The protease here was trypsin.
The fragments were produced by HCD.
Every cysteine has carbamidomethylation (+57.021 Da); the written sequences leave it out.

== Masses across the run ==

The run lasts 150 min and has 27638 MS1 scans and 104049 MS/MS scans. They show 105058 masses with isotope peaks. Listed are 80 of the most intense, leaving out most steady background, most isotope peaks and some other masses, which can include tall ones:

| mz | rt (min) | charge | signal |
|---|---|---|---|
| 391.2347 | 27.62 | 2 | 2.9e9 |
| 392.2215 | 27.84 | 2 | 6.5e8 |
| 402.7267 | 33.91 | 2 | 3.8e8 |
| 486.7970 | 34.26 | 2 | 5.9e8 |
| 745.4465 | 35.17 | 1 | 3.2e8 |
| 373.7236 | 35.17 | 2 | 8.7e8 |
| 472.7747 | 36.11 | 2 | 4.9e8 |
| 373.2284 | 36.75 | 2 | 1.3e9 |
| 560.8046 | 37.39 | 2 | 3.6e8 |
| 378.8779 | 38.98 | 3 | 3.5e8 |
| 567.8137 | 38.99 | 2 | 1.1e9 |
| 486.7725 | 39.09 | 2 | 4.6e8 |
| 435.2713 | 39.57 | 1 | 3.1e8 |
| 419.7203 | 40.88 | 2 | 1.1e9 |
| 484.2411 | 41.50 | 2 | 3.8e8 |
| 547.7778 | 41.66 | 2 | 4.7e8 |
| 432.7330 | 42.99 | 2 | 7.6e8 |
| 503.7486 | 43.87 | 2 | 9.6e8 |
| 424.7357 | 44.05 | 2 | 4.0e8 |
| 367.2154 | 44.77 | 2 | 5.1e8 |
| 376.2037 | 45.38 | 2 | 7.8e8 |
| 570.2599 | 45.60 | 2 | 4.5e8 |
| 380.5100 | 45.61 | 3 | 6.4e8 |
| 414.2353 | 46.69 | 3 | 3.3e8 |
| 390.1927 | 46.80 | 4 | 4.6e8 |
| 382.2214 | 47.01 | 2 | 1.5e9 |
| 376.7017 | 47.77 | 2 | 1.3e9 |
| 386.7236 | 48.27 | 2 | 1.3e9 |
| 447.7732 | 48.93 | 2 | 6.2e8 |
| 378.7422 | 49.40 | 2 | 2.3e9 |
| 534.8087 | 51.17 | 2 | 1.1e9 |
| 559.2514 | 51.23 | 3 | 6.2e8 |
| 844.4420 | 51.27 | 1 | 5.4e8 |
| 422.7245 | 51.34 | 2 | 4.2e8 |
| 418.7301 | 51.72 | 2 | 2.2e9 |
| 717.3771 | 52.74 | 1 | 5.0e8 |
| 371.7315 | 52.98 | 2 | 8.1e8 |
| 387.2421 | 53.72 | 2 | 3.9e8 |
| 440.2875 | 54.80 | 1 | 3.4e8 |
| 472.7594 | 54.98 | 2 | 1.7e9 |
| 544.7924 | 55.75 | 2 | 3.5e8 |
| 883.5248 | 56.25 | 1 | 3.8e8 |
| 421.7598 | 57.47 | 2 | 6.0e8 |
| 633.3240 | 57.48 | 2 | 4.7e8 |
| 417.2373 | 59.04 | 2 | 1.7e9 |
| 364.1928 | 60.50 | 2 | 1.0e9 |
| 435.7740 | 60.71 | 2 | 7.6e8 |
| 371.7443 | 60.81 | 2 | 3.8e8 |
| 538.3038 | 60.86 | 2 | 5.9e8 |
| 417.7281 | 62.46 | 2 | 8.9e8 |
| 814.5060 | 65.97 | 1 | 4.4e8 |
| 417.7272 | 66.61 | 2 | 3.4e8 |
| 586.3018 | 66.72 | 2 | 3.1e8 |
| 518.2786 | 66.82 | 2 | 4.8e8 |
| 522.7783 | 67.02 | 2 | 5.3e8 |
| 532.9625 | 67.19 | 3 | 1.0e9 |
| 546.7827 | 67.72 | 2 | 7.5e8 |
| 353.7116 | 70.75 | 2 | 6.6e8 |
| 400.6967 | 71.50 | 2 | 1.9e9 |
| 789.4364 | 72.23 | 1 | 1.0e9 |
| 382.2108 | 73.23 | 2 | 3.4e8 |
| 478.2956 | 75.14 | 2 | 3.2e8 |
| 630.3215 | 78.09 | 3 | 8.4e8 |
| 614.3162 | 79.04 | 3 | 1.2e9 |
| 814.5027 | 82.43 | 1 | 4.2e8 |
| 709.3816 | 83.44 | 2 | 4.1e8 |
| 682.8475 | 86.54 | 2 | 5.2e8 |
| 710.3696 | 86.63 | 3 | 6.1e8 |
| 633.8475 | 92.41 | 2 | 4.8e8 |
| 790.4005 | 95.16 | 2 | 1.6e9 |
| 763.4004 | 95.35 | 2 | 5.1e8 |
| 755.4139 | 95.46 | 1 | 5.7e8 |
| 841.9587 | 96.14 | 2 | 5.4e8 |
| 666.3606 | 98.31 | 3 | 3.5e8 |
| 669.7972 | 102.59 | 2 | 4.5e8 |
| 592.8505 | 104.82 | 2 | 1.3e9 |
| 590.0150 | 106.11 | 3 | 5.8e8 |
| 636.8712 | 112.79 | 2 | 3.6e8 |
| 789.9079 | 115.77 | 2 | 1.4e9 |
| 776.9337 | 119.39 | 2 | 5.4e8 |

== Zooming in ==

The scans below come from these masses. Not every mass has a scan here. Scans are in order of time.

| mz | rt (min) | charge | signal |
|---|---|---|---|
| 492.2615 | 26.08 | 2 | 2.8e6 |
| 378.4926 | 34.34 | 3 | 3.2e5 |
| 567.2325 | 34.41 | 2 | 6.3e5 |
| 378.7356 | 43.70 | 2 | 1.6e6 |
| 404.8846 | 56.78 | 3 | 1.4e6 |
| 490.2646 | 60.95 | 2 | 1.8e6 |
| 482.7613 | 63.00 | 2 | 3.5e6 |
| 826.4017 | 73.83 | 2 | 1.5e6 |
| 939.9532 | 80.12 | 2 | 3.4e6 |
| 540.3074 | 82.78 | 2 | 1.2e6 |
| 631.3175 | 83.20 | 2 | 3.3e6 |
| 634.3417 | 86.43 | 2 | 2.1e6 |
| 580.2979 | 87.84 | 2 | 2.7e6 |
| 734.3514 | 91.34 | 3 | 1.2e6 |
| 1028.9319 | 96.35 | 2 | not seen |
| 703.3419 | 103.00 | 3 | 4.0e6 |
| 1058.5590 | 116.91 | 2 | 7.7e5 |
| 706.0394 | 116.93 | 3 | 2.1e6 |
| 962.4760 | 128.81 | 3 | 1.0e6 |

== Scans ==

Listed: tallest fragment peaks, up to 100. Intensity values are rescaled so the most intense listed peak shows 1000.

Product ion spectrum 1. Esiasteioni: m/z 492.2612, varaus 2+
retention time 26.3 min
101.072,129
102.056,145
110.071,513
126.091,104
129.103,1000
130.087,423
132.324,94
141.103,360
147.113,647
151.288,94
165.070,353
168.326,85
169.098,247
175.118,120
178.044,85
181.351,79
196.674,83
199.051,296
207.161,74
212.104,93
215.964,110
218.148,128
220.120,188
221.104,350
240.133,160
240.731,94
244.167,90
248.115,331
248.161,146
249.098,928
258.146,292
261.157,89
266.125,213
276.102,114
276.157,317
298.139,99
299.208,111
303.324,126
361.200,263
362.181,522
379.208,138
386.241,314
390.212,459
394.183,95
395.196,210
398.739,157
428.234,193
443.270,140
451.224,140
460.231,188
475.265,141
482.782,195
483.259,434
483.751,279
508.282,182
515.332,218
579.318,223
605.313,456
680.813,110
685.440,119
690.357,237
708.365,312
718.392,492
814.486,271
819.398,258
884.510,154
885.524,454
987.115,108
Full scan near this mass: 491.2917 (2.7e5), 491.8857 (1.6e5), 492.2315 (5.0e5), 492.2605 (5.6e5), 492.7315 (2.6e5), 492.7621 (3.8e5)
Explained peaks:
147.113 → y1+
276.157 → y2+
605.313 → y5+
718.392 → y6+
428.234 → y7++
266.125 → b2+
379.208 → b3+
579.318 → b5+
708.365 → b6+
129.103 → y1-H2O+
130.087 → y1-NH3+
258.146 → y2-H2O+
248.115 → b2-H2O+
249.098 → b2-NH3+
361.200 → b3-H2O+
362.181 → b3-NH3+
475.265 → b4-NH3+
690.357 → b6-H2O+
819.398 → b7-H2O+
101.072 → a1+
483.259 → precursor-H2O++
483.751 → precursor-NH3++
102.056 → imm(E)
110.071 → imm(H)
Best candidate: QHLISEEK
Est. probability: 99%

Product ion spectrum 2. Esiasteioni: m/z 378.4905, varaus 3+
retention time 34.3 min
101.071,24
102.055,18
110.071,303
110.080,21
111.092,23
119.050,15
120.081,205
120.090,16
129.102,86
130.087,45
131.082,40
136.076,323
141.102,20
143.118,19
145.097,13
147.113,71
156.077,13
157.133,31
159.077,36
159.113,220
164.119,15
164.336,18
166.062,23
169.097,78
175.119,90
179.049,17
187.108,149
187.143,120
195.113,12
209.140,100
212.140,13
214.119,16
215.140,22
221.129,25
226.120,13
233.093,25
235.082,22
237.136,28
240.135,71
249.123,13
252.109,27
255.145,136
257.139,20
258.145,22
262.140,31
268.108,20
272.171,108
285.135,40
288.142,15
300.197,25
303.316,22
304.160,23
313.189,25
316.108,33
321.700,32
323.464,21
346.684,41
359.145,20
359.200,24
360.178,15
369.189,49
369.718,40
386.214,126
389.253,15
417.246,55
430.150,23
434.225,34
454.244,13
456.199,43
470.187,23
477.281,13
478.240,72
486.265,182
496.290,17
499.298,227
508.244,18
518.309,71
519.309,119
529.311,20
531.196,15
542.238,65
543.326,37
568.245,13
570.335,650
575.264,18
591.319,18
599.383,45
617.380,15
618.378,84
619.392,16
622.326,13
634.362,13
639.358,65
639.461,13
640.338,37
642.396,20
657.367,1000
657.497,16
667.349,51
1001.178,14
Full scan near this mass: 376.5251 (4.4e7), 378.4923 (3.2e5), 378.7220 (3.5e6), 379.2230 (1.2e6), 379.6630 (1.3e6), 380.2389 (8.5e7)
Explained peaks:
179.049 → y1+
316.108 → y2+
430.150 → y3+
531.196 → y4+
285.135 → b2+
456.199 → b5+
359.145 → y6-H2O++
257.139 → a2+
110.071 → imm(H)
120.081 → imm(F)
Best candidate: FHGGGFTNHC
Est. probability: 80%

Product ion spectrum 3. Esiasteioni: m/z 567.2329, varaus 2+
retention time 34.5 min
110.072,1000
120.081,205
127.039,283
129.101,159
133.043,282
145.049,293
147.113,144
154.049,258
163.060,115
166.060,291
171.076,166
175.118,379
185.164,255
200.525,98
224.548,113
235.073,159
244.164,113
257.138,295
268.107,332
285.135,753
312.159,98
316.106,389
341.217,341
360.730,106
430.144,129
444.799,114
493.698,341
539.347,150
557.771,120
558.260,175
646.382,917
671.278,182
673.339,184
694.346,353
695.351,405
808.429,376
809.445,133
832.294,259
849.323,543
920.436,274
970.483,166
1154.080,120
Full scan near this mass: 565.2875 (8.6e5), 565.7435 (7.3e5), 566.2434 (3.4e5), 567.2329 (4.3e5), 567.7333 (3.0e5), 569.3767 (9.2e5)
Explained peaks:
316.106 → y2+
430.144 → y3+
849.323 → y8+
493.698 → y9++
285.135 → b2+
832.294 → y8-NH3+
257.138 → a2+
110.072 → imm(H)
120.081 → imm(F)
133.043 → imm(C(cam))
Best candidate: FHGGGFTNHC
Est. probability: 70%

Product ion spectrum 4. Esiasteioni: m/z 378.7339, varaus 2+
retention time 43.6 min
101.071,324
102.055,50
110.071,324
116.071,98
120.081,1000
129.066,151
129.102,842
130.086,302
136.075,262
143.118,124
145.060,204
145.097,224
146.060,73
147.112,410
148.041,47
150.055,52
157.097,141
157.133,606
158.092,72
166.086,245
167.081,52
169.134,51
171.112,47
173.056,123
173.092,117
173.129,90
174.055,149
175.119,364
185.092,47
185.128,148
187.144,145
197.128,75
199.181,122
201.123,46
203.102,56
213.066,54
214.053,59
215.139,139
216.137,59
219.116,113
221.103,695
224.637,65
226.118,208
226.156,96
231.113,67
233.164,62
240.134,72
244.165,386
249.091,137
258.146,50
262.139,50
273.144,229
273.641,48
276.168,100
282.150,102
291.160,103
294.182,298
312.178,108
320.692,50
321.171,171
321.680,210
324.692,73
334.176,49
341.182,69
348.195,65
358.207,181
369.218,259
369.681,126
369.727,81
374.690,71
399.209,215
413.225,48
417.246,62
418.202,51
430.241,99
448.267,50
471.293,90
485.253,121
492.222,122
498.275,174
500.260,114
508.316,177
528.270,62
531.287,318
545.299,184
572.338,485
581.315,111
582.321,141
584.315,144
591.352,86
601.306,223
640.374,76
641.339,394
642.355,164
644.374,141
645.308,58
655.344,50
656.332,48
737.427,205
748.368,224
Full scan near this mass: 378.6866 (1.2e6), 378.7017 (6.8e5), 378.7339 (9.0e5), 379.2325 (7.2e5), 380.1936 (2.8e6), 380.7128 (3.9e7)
Explained peaks:
147.112 → y1+
244.165 → y2+
358.207 → y3+
471.293 → y4+
572.338 → y5+
185.128 → b2+
129.102 → y1-H2O+
130.086 → y1-NH3+
226.156 → y2-H2O+
341.182 → y3-NH3+
157.133 → a2+
369.727 → precursor-H2O++
Best candidate: ALTINPK
Est. probability: 98%

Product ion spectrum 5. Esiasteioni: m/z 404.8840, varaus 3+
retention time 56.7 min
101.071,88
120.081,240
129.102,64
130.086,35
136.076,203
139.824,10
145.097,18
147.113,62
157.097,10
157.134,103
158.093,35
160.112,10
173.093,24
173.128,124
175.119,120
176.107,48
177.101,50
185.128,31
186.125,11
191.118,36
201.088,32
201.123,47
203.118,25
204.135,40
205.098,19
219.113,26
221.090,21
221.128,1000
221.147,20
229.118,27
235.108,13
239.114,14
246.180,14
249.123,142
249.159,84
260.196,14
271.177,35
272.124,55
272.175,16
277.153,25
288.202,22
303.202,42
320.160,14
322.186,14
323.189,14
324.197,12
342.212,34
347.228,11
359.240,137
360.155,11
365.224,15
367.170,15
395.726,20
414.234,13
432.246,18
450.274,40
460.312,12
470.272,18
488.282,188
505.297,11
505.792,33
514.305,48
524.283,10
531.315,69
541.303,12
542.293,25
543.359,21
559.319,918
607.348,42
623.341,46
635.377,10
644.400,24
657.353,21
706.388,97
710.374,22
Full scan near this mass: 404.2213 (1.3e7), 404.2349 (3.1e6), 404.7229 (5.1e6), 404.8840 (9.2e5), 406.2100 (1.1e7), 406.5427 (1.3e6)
Explained peaks:
147.113 → y1+
260.196 → y2+
204.135 → y3++
239.114 → b2+
367.170 → b3+
129.102 → y1-H2O+
130.086 → y1-NH3+
101.071 → imm(Q)
120.081 → imm(F)
Best candidate: THQLNPDFIK
Est. probability: 30%

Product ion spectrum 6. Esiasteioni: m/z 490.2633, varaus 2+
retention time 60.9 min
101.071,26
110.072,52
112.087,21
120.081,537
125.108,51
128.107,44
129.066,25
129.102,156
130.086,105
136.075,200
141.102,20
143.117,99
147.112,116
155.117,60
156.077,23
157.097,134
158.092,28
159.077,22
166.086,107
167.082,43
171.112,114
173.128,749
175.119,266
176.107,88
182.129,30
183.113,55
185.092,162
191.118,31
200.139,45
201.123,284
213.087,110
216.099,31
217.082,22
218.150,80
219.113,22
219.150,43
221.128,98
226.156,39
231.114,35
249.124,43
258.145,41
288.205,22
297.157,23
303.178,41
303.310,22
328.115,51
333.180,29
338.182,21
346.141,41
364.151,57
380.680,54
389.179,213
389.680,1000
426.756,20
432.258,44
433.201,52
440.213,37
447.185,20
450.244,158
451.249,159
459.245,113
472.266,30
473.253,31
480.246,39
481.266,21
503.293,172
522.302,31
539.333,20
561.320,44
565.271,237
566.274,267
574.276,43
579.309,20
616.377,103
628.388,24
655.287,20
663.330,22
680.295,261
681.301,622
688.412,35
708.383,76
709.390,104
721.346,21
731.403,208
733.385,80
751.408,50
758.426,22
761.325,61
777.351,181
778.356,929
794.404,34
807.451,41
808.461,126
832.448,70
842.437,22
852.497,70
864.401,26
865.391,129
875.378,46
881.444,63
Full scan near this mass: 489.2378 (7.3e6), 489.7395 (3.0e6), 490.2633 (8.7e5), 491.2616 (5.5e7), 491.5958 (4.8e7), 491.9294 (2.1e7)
Explained peaks:
175.119 → y1+
432.258 → y4+
503.293 → y5+
616.377 → y6+
731.403 → y7+
832.448 → y8+
249.124 → b2+
364.151 → b3+
158.092 → y1-NH3+
231.114 → b2-H2O+
346.141 → b3-H2O+
221.128 → a2+
481.266 → precursor-H2O++
112.087 → imm(R-NH3)
120.081 → imm(F)
Best candidate: FTDIAGTVR
Est. probability: 99%

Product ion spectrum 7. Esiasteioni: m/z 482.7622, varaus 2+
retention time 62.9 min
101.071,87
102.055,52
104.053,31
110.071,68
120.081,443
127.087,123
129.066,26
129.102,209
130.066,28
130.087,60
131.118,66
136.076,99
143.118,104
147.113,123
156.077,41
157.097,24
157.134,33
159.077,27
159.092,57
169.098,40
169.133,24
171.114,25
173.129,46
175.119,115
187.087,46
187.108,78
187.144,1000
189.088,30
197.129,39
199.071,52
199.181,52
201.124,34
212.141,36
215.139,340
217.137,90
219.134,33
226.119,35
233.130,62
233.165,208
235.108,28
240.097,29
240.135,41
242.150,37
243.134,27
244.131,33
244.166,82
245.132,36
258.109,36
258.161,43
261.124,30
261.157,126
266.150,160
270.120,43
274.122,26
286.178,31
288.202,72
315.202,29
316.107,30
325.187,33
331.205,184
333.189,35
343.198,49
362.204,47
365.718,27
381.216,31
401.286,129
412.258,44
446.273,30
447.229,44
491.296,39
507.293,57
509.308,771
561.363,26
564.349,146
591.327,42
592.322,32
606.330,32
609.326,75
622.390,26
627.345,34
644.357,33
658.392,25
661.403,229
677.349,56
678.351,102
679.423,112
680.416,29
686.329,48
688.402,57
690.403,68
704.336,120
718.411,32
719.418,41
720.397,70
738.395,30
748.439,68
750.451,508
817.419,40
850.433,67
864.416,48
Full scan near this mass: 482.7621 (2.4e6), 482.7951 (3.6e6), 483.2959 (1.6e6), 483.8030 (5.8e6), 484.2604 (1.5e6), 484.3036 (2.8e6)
Explained peaks:
175.119 → y1+
288.202 → y2+
401.286 → y3+
564.349 → y4+
661.403 → y5+
331.205 → y5++
748.439 → y6+
365.718 → y6-H2O++
199.071 → b2-H2O+
102.055 → a1+
189.088 → a2+
136.076 → imm(Y)
Best candidate: ESSPYLLR
Est. probability: 90%

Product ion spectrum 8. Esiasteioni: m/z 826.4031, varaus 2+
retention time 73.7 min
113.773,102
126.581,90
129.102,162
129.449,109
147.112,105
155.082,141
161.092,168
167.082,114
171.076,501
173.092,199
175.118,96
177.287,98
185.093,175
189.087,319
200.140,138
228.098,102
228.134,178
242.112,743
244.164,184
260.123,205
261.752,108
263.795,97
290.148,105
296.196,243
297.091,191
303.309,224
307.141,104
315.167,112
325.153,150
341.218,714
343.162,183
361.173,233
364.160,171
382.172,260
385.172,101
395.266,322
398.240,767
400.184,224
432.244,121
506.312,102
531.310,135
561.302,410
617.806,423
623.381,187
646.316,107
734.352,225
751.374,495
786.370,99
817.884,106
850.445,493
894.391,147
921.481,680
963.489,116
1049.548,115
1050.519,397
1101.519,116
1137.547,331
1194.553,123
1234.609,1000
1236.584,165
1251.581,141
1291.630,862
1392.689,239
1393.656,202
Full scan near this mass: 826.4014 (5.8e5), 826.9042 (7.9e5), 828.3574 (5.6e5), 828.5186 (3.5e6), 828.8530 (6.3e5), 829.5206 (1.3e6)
Explained peaks: none made
Best candidate: unknown

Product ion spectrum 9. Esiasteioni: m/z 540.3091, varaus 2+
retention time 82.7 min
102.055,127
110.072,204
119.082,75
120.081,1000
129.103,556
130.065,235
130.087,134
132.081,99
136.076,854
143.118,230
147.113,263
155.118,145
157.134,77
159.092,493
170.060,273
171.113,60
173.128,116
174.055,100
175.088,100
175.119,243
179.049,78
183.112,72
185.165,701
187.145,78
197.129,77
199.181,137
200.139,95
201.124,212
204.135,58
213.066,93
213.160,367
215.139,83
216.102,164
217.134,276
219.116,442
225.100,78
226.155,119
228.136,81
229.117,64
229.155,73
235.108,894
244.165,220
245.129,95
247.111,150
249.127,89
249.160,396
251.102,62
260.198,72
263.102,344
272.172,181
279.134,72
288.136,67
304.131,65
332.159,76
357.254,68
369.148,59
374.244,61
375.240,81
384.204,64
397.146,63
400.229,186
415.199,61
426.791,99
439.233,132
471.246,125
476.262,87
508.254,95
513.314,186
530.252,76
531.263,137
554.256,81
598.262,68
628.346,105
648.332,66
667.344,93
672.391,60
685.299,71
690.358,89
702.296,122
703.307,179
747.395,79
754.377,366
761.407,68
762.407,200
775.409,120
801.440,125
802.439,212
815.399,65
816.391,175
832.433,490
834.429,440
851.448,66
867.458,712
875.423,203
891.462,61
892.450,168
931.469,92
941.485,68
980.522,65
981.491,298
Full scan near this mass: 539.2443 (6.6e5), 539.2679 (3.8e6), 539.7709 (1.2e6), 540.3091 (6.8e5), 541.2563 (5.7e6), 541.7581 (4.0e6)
Explained peaks:
175.119 → y1+
439.233 → y3+
554.256 → y4+
667.344 → y5+
754.377 → y6+
867.458 → y7+
213.160 → b2+
185.165 → a2+
136.076 → imm(Y)
Best candidate: VILSIDTYR
Est. probability: 99%

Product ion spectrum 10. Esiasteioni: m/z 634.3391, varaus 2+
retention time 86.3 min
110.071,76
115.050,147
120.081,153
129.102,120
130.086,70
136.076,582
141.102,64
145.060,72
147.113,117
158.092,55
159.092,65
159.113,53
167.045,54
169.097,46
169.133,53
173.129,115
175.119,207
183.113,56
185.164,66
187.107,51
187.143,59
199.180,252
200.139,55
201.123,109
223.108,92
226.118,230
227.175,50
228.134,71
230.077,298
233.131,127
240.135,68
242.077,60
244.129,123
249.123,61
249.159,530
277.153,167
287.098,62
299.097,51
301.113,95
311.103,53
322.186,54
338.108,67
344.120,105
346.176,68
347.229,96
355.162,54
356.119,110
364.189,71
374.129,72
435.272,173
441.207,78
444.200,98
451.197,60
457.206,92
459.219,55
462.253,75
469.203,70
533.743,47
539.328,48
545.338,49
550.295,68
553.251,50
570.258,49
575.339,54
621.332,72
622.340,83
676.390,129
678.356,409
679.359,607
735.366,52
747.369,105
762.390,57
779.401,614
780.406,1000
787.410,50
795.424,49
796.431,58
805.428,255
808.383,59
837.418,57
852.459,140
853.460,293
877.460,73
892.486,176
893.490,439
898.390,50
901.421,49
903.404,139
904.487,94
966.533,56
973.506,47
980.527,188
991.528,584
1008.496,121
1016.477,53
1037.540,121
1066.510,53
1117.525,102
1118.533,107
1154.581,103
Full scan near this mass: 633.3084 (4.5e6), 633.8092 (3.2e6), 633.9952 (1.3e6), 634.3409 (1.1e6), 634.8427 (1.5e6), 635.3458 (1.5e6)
Explained peaks:
147.113 → y1+
347.229 → y3+
462.253 → y4+
575.339 → y5+
676.390 → y6+
805.428 → y7+
904.487 → y8+
991.528 → y9+
1154.581 → y10+
277.153 → b2+
364.189 → b3+
1008.496 → b9+
129.102 → y1-H2O+
130.086 → y1-NH3+
787.410 → y7-H2O+
973.506 → y9-H2O+
346.176 → b3-H2O+
249.159 → a2+
136.076 → imm(Y)
Best candidate: LYSVETIDSLK
Est. probability: 99%

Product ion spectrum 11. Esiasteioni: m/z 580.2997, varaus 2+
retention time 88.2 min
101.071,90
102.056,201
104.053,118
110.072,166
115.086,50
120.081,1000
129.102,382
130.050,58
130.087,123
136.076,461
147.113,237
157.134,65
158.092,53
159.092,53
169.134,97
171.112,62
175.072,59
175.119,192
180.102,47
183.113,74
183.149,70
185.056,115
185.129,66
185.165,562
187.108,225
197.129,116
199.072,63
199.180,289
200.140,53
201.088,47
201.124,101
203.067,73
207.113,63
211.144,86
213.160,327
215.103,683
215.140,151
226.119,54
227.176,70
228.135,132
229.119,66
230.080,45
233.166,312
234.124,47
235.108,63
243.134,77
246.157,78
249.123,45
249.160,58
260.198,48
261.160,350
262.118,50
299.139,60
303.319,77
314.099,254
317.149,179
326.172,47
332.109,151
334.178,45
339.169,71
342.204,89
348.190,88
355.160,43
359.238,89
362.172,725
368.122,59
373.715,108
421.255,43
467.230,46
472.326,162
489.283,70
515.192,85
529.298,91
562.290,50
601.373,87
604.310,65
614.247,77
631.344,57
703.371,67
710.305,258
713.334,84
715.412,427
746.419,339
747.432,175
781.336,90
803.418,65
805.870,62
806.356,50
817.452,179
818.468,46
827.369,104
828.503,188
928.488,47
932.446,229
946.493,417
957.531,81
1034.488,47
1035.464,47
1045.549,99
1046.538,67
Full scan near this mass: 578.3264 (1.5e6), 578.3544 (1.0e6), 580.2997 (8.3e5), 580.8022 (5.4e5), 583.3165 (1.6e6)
Explained peaks:
175.119 → y1+
246.157 → y2+
359.238 → y3+
472.326 → y4+
601.373 → y5+
715.412 → y6+
828.503 → y7+
957.531 → y8+
203.067 → b2+
332.109 → b3+
158.092 → y1-NH3+
185.056 → b2-H2O+
314.099 → b3-H2O+
175.072 → a2+
102.056 → imm(E)
Best candidate: DSEINEILAR
Est. probability: 90%

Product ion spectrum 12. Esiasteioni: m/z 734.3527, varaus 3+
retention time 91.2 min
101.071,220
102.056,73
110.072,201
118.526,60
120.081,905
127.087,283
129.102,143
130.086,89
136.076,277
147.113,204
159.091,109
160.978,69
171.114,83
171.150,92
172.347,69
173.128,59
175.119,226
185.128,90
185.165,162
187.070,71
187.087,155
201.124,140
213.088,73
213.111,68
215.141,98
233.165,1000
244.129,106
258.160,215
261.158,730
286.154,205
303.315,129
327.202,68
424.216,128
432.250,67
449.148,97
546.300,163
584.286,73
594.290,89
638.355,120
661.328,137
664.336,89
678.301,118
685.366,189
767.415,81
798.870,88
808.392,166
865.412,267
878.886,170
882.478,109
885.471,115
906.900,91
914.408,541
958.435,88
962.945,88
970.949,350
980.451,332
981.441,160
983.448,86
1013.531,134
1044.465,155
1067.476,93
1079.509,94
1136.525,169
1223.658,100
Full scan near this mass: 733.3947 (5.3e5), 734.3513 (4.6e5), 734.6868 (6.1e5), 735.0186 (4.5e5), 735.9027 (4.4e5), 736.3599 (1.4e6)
Explained peaks:
147.113 → y1+
424.216 → y3+
638.355 → y5+
798.870 → y13++
878.886 → y14++
914.408 → y15++
1044.465 → y17++
261.158 → b2+
970.949 → b16++
129.102 → y1-H2O+
130.086 → y1-NH3+
244.129 → y2-NH3+
233.165 → a2+
185.128 → int. IA
102.056 → imm(E)
120.081 → imm(F)
136.076 → imm(Y)
Best candidate: IFIACNDEDKDLETLYNK
Est. probability: 99%

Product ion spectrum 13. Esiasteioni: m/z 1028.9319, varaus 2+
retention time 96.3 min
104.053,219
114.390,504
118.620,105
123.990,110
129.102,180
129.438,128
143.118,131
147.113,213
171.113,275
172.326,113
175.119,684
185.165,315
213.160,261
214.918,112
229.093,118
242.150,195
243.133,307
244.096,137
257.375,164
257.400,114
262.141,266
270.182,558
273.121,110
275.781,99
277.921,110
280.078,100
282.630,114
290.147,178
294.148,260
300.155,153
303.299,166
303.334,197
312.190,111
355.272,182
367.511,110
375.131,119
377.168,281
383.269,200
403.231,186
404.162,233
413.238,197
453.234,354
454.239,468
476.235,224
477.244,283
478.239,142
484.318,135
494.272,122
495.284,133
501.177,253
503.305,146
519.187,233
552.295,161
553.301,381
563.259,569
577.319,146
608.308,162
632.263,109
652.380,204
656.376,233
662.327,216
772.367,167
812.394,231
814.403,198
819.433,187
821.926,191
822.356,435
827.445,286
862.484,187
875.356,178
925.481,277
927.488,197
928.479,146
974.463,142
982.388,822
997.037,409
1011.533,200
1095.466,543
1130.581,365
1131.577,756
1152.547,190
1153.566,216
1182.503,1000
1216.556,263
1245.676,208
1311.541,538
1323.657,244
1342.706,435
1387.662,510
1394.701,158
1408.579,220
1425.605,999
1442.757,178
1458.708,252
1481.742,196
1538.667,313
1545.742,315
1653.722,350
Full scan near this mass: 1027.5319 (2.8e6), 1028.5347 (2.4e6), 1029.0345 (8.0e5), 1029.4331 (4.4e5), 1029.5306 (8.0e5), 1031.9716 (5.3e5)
Explained peaks:
175.119 → y1+
290.147 → y2+
403.231 → y3+
563.259 → y4+
662.327 → y5+
822.356 → y6+
982.388 → y7+
1095.466 → y8+
1182.503 → y9+
1311.541 → y10+
1425.605 → y11+
1538.667 → y12+
1653.722 → y13+
404.162 → b5+
519.187 → b6+
632.263 → b7+
875.356 → b9+
273.121 → y2-NH3+
1408.579 → y11-NH3+
501.177 → b6-H2O+
300.155 → int. ADL
375.131 → int. MGAD
104.053 → imm(M)
Best candidate: SGMGADLNESLCCVCLDR
Est. probability: 99%

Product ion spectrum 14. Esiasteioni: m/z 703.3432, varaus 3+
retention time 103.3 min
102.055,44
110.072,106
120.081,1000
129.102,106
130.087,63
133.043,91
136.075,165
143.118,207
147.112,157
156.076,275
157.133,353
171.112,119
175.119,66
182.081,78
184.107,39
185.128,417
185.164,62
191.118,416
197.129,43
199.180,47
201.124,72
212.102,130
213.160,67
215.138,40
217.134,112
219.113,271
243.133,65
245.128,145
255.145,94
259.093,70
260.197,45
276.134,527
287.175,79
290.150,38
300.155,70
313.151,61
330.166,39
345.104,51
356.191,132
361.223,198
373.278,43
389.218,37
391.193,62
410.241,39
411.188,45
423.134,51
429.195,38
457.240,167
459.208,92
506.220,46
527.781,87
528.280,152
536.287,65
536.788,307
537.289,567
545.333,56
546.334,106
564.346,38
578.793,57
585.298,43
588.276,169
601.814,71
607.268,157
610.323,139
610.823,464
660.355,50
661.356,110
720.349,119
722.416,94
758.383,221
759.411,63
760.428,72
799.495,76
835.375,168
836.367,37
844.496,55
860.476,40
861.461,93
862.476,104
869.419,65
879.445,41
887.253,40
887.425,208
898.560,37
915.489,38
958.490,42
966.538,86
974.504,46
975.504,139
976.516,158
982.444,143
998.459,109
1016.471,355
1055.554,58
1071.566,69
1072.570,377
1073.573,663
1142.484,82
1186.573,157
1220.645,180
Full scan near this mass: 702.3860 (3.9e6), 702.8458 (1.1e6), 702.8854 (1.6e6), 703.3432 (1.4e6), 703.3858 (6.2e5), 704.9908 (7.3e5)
Explained peaks:
175.119 → y1+
391.193 → y3+
506.220 → y4+
607.268 → y5+
720.349 → y6+
835.375 → y7+
982.444 → y8+
1142.484 → y9+
213.160 → b2+
564.346 → b5+
722.416 → b7+
410.241 → b8++
966.538 → b9+
546.334 → b5-H2O+
185.164 → a2+
102.055 → imm(E)
110.072 → imm(H)
120.081 → imm(F)
133.043 → imm(C(cam))
Best candidate: IVLHTASPFCFDITDSER
Est. probability: 99%

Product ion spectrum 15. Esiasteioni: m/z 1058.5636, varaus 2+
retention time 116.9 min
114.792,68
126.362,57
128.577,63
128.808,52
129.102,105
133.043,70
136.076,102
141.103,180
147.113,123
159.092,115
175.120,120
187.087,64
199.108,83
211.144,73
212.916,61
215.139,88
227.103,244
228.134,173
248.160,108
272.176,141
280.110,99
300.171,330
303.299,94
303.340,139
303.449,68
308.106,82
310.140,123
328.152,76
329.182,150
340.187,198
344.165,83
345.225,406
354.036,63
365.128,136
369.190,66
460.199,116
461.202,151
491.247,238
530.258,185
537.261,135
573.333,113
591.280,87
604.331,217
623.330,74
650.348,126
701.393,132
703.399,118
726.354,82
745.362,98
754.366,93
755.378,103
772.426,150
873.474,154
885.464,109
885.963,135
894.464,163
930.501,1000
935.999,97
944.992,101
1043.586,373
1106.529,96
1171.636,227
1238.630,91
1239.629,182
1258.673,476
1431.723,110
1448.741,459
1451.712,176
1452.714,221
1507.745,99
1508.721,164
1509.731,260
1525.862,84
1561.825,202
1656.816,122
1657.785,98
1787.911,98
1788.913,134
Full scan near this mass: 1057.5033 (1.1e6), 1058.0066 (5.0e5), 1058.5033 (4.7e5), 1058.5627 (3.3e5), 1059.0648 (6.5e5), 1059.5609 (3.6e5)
Explained peaks:
175.120 → y1+
345.225 → y3+
573.333 → y5+
701.393 → y6+
772.426 → y7+
873.474 → y8+
930.501 → y9+
1043.586 → y10+
1171.636 → y11+
1258.673 → y12+
1448.741 → y13+
1561.825 → y14+
1787.911 → y16+
894.464 → y16++
944.992 → y17++
228.134 → b2+
329.182 → b3+
1431.723 → y13-NH3+
885.464 → y16-H2O++
885.963 → y16-NH3++
935.999 → y17-H2O++
537.261 → b5-H2O+
650.348 → b6-H2O+
199.108 → int. TP
227.103 → int. PE
310.140 → int. TPE-H2O
328.152 → int. TPE
340.187 → int. PEL
530.258 → int. PELW[+3.9949]
159.092 → imm(W)
1788.913 → y16+ isotope
Best candidate: INTPELW[+3.9949]SQIGTAQLDGLR
Est. probability: 90%

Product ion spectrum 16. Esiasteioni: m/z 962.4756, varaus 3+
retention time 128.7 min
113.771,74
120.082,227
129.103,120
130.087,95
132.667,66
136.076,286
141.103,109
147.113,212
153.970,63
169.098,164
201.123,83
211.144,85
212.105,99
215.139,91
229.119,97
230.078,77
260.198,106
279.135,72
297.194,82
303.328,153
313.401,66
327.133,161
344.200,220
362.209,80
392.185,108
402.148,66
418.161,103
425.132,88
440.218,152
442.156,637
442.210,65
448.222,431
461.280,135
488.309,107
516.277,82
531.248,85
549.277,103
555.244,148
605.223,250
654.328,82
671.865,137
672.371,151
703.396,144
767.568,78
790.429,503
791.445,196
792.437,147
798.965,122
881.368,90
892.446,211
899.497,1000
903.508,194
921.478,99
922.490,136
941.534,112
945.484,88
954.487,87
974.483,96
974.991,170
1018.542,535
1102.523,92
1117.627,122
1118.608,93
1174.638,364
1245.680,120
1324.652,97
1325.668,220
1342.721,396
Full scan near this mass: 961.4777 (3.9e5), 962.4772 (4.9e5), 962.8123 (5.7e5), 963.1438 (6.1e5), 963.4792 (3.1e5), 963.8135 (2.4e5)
Explained peaks:
147.113 → y1+
260.198 → y2+
488.309 → y4+
703.396 → y6+
790.429 → y7+
903.508 → y8+
1018.542 → y9+
1117.627 → y10+
1174.638 → y11+
1245.680 → y12+
1342.721 → y13+
671.865 → y13++
892.446 → y17++
215.139 → b2+
362.209 → b3+
461.280 → b4+
129.103 → y1-H2O+
130.087 → y1-NH3+
344.200 → b3-H2O+
921.478 → b8-H2O+
141.103 → int. PA-CO
169.098 → int. PA
201.123 → int. IS
212.105 → int. PN
229.119 → int. DI
230.078 → int. ND
327.133 → int. PND
392.185 → int. VYE
418.161 → int. SSQD
440.218 → int. PAGVD
442.156 → int. PNDD
120.082 → imm(F)
136.076 → imm(Y)
672.371 → y13++ isotope
Best candidate: LTFVYESVYPNDDPAGVDISSQDLLK
Est. probability: 99%

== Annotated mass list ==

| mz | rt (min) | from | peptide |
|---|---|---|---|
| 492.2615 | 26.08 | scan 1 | QHLISEEK |
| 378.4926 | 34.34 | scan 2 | FHGGGFTNHC (uncertain) |
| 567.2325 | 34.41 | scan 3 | FHGGGFTNHC (uncertain) |
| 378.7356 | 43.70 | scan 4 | ALTINPK |
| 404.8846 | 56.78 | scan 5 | THQLNPDFIK (only a guess) |
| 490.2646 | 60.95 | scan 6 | FTDIAGTVR |
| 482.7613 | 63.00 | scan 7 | ESSPYLLR |
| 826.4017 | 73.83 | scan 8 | not assigned |
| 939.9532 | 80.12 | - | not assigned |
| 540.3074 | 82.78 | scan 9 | VILSIDTYR |
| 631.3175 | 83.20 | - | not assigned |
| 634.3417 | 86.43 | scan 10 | LYSVETIDSLK |
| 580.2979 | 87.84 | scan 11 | DSEINEILAR |
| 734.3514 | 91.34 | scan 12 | IFIACNDEDKDLETLYNK |
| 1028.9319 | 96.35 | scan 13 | SGMGADLNESLCCVCLDR |
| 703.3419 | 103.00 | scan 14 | IVLHTASPFCFDITDSER |
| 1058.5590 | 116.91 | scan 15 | INTPELW[+3.9949]SQIGTAQLDGLR |
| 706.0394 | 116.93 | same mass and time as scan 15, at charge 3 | INTPELW[+3.9949]SQIGTAQLDGLR |
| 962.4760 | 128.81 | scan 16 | LTFVYESVYPNDDPAGVDISSQDLLK |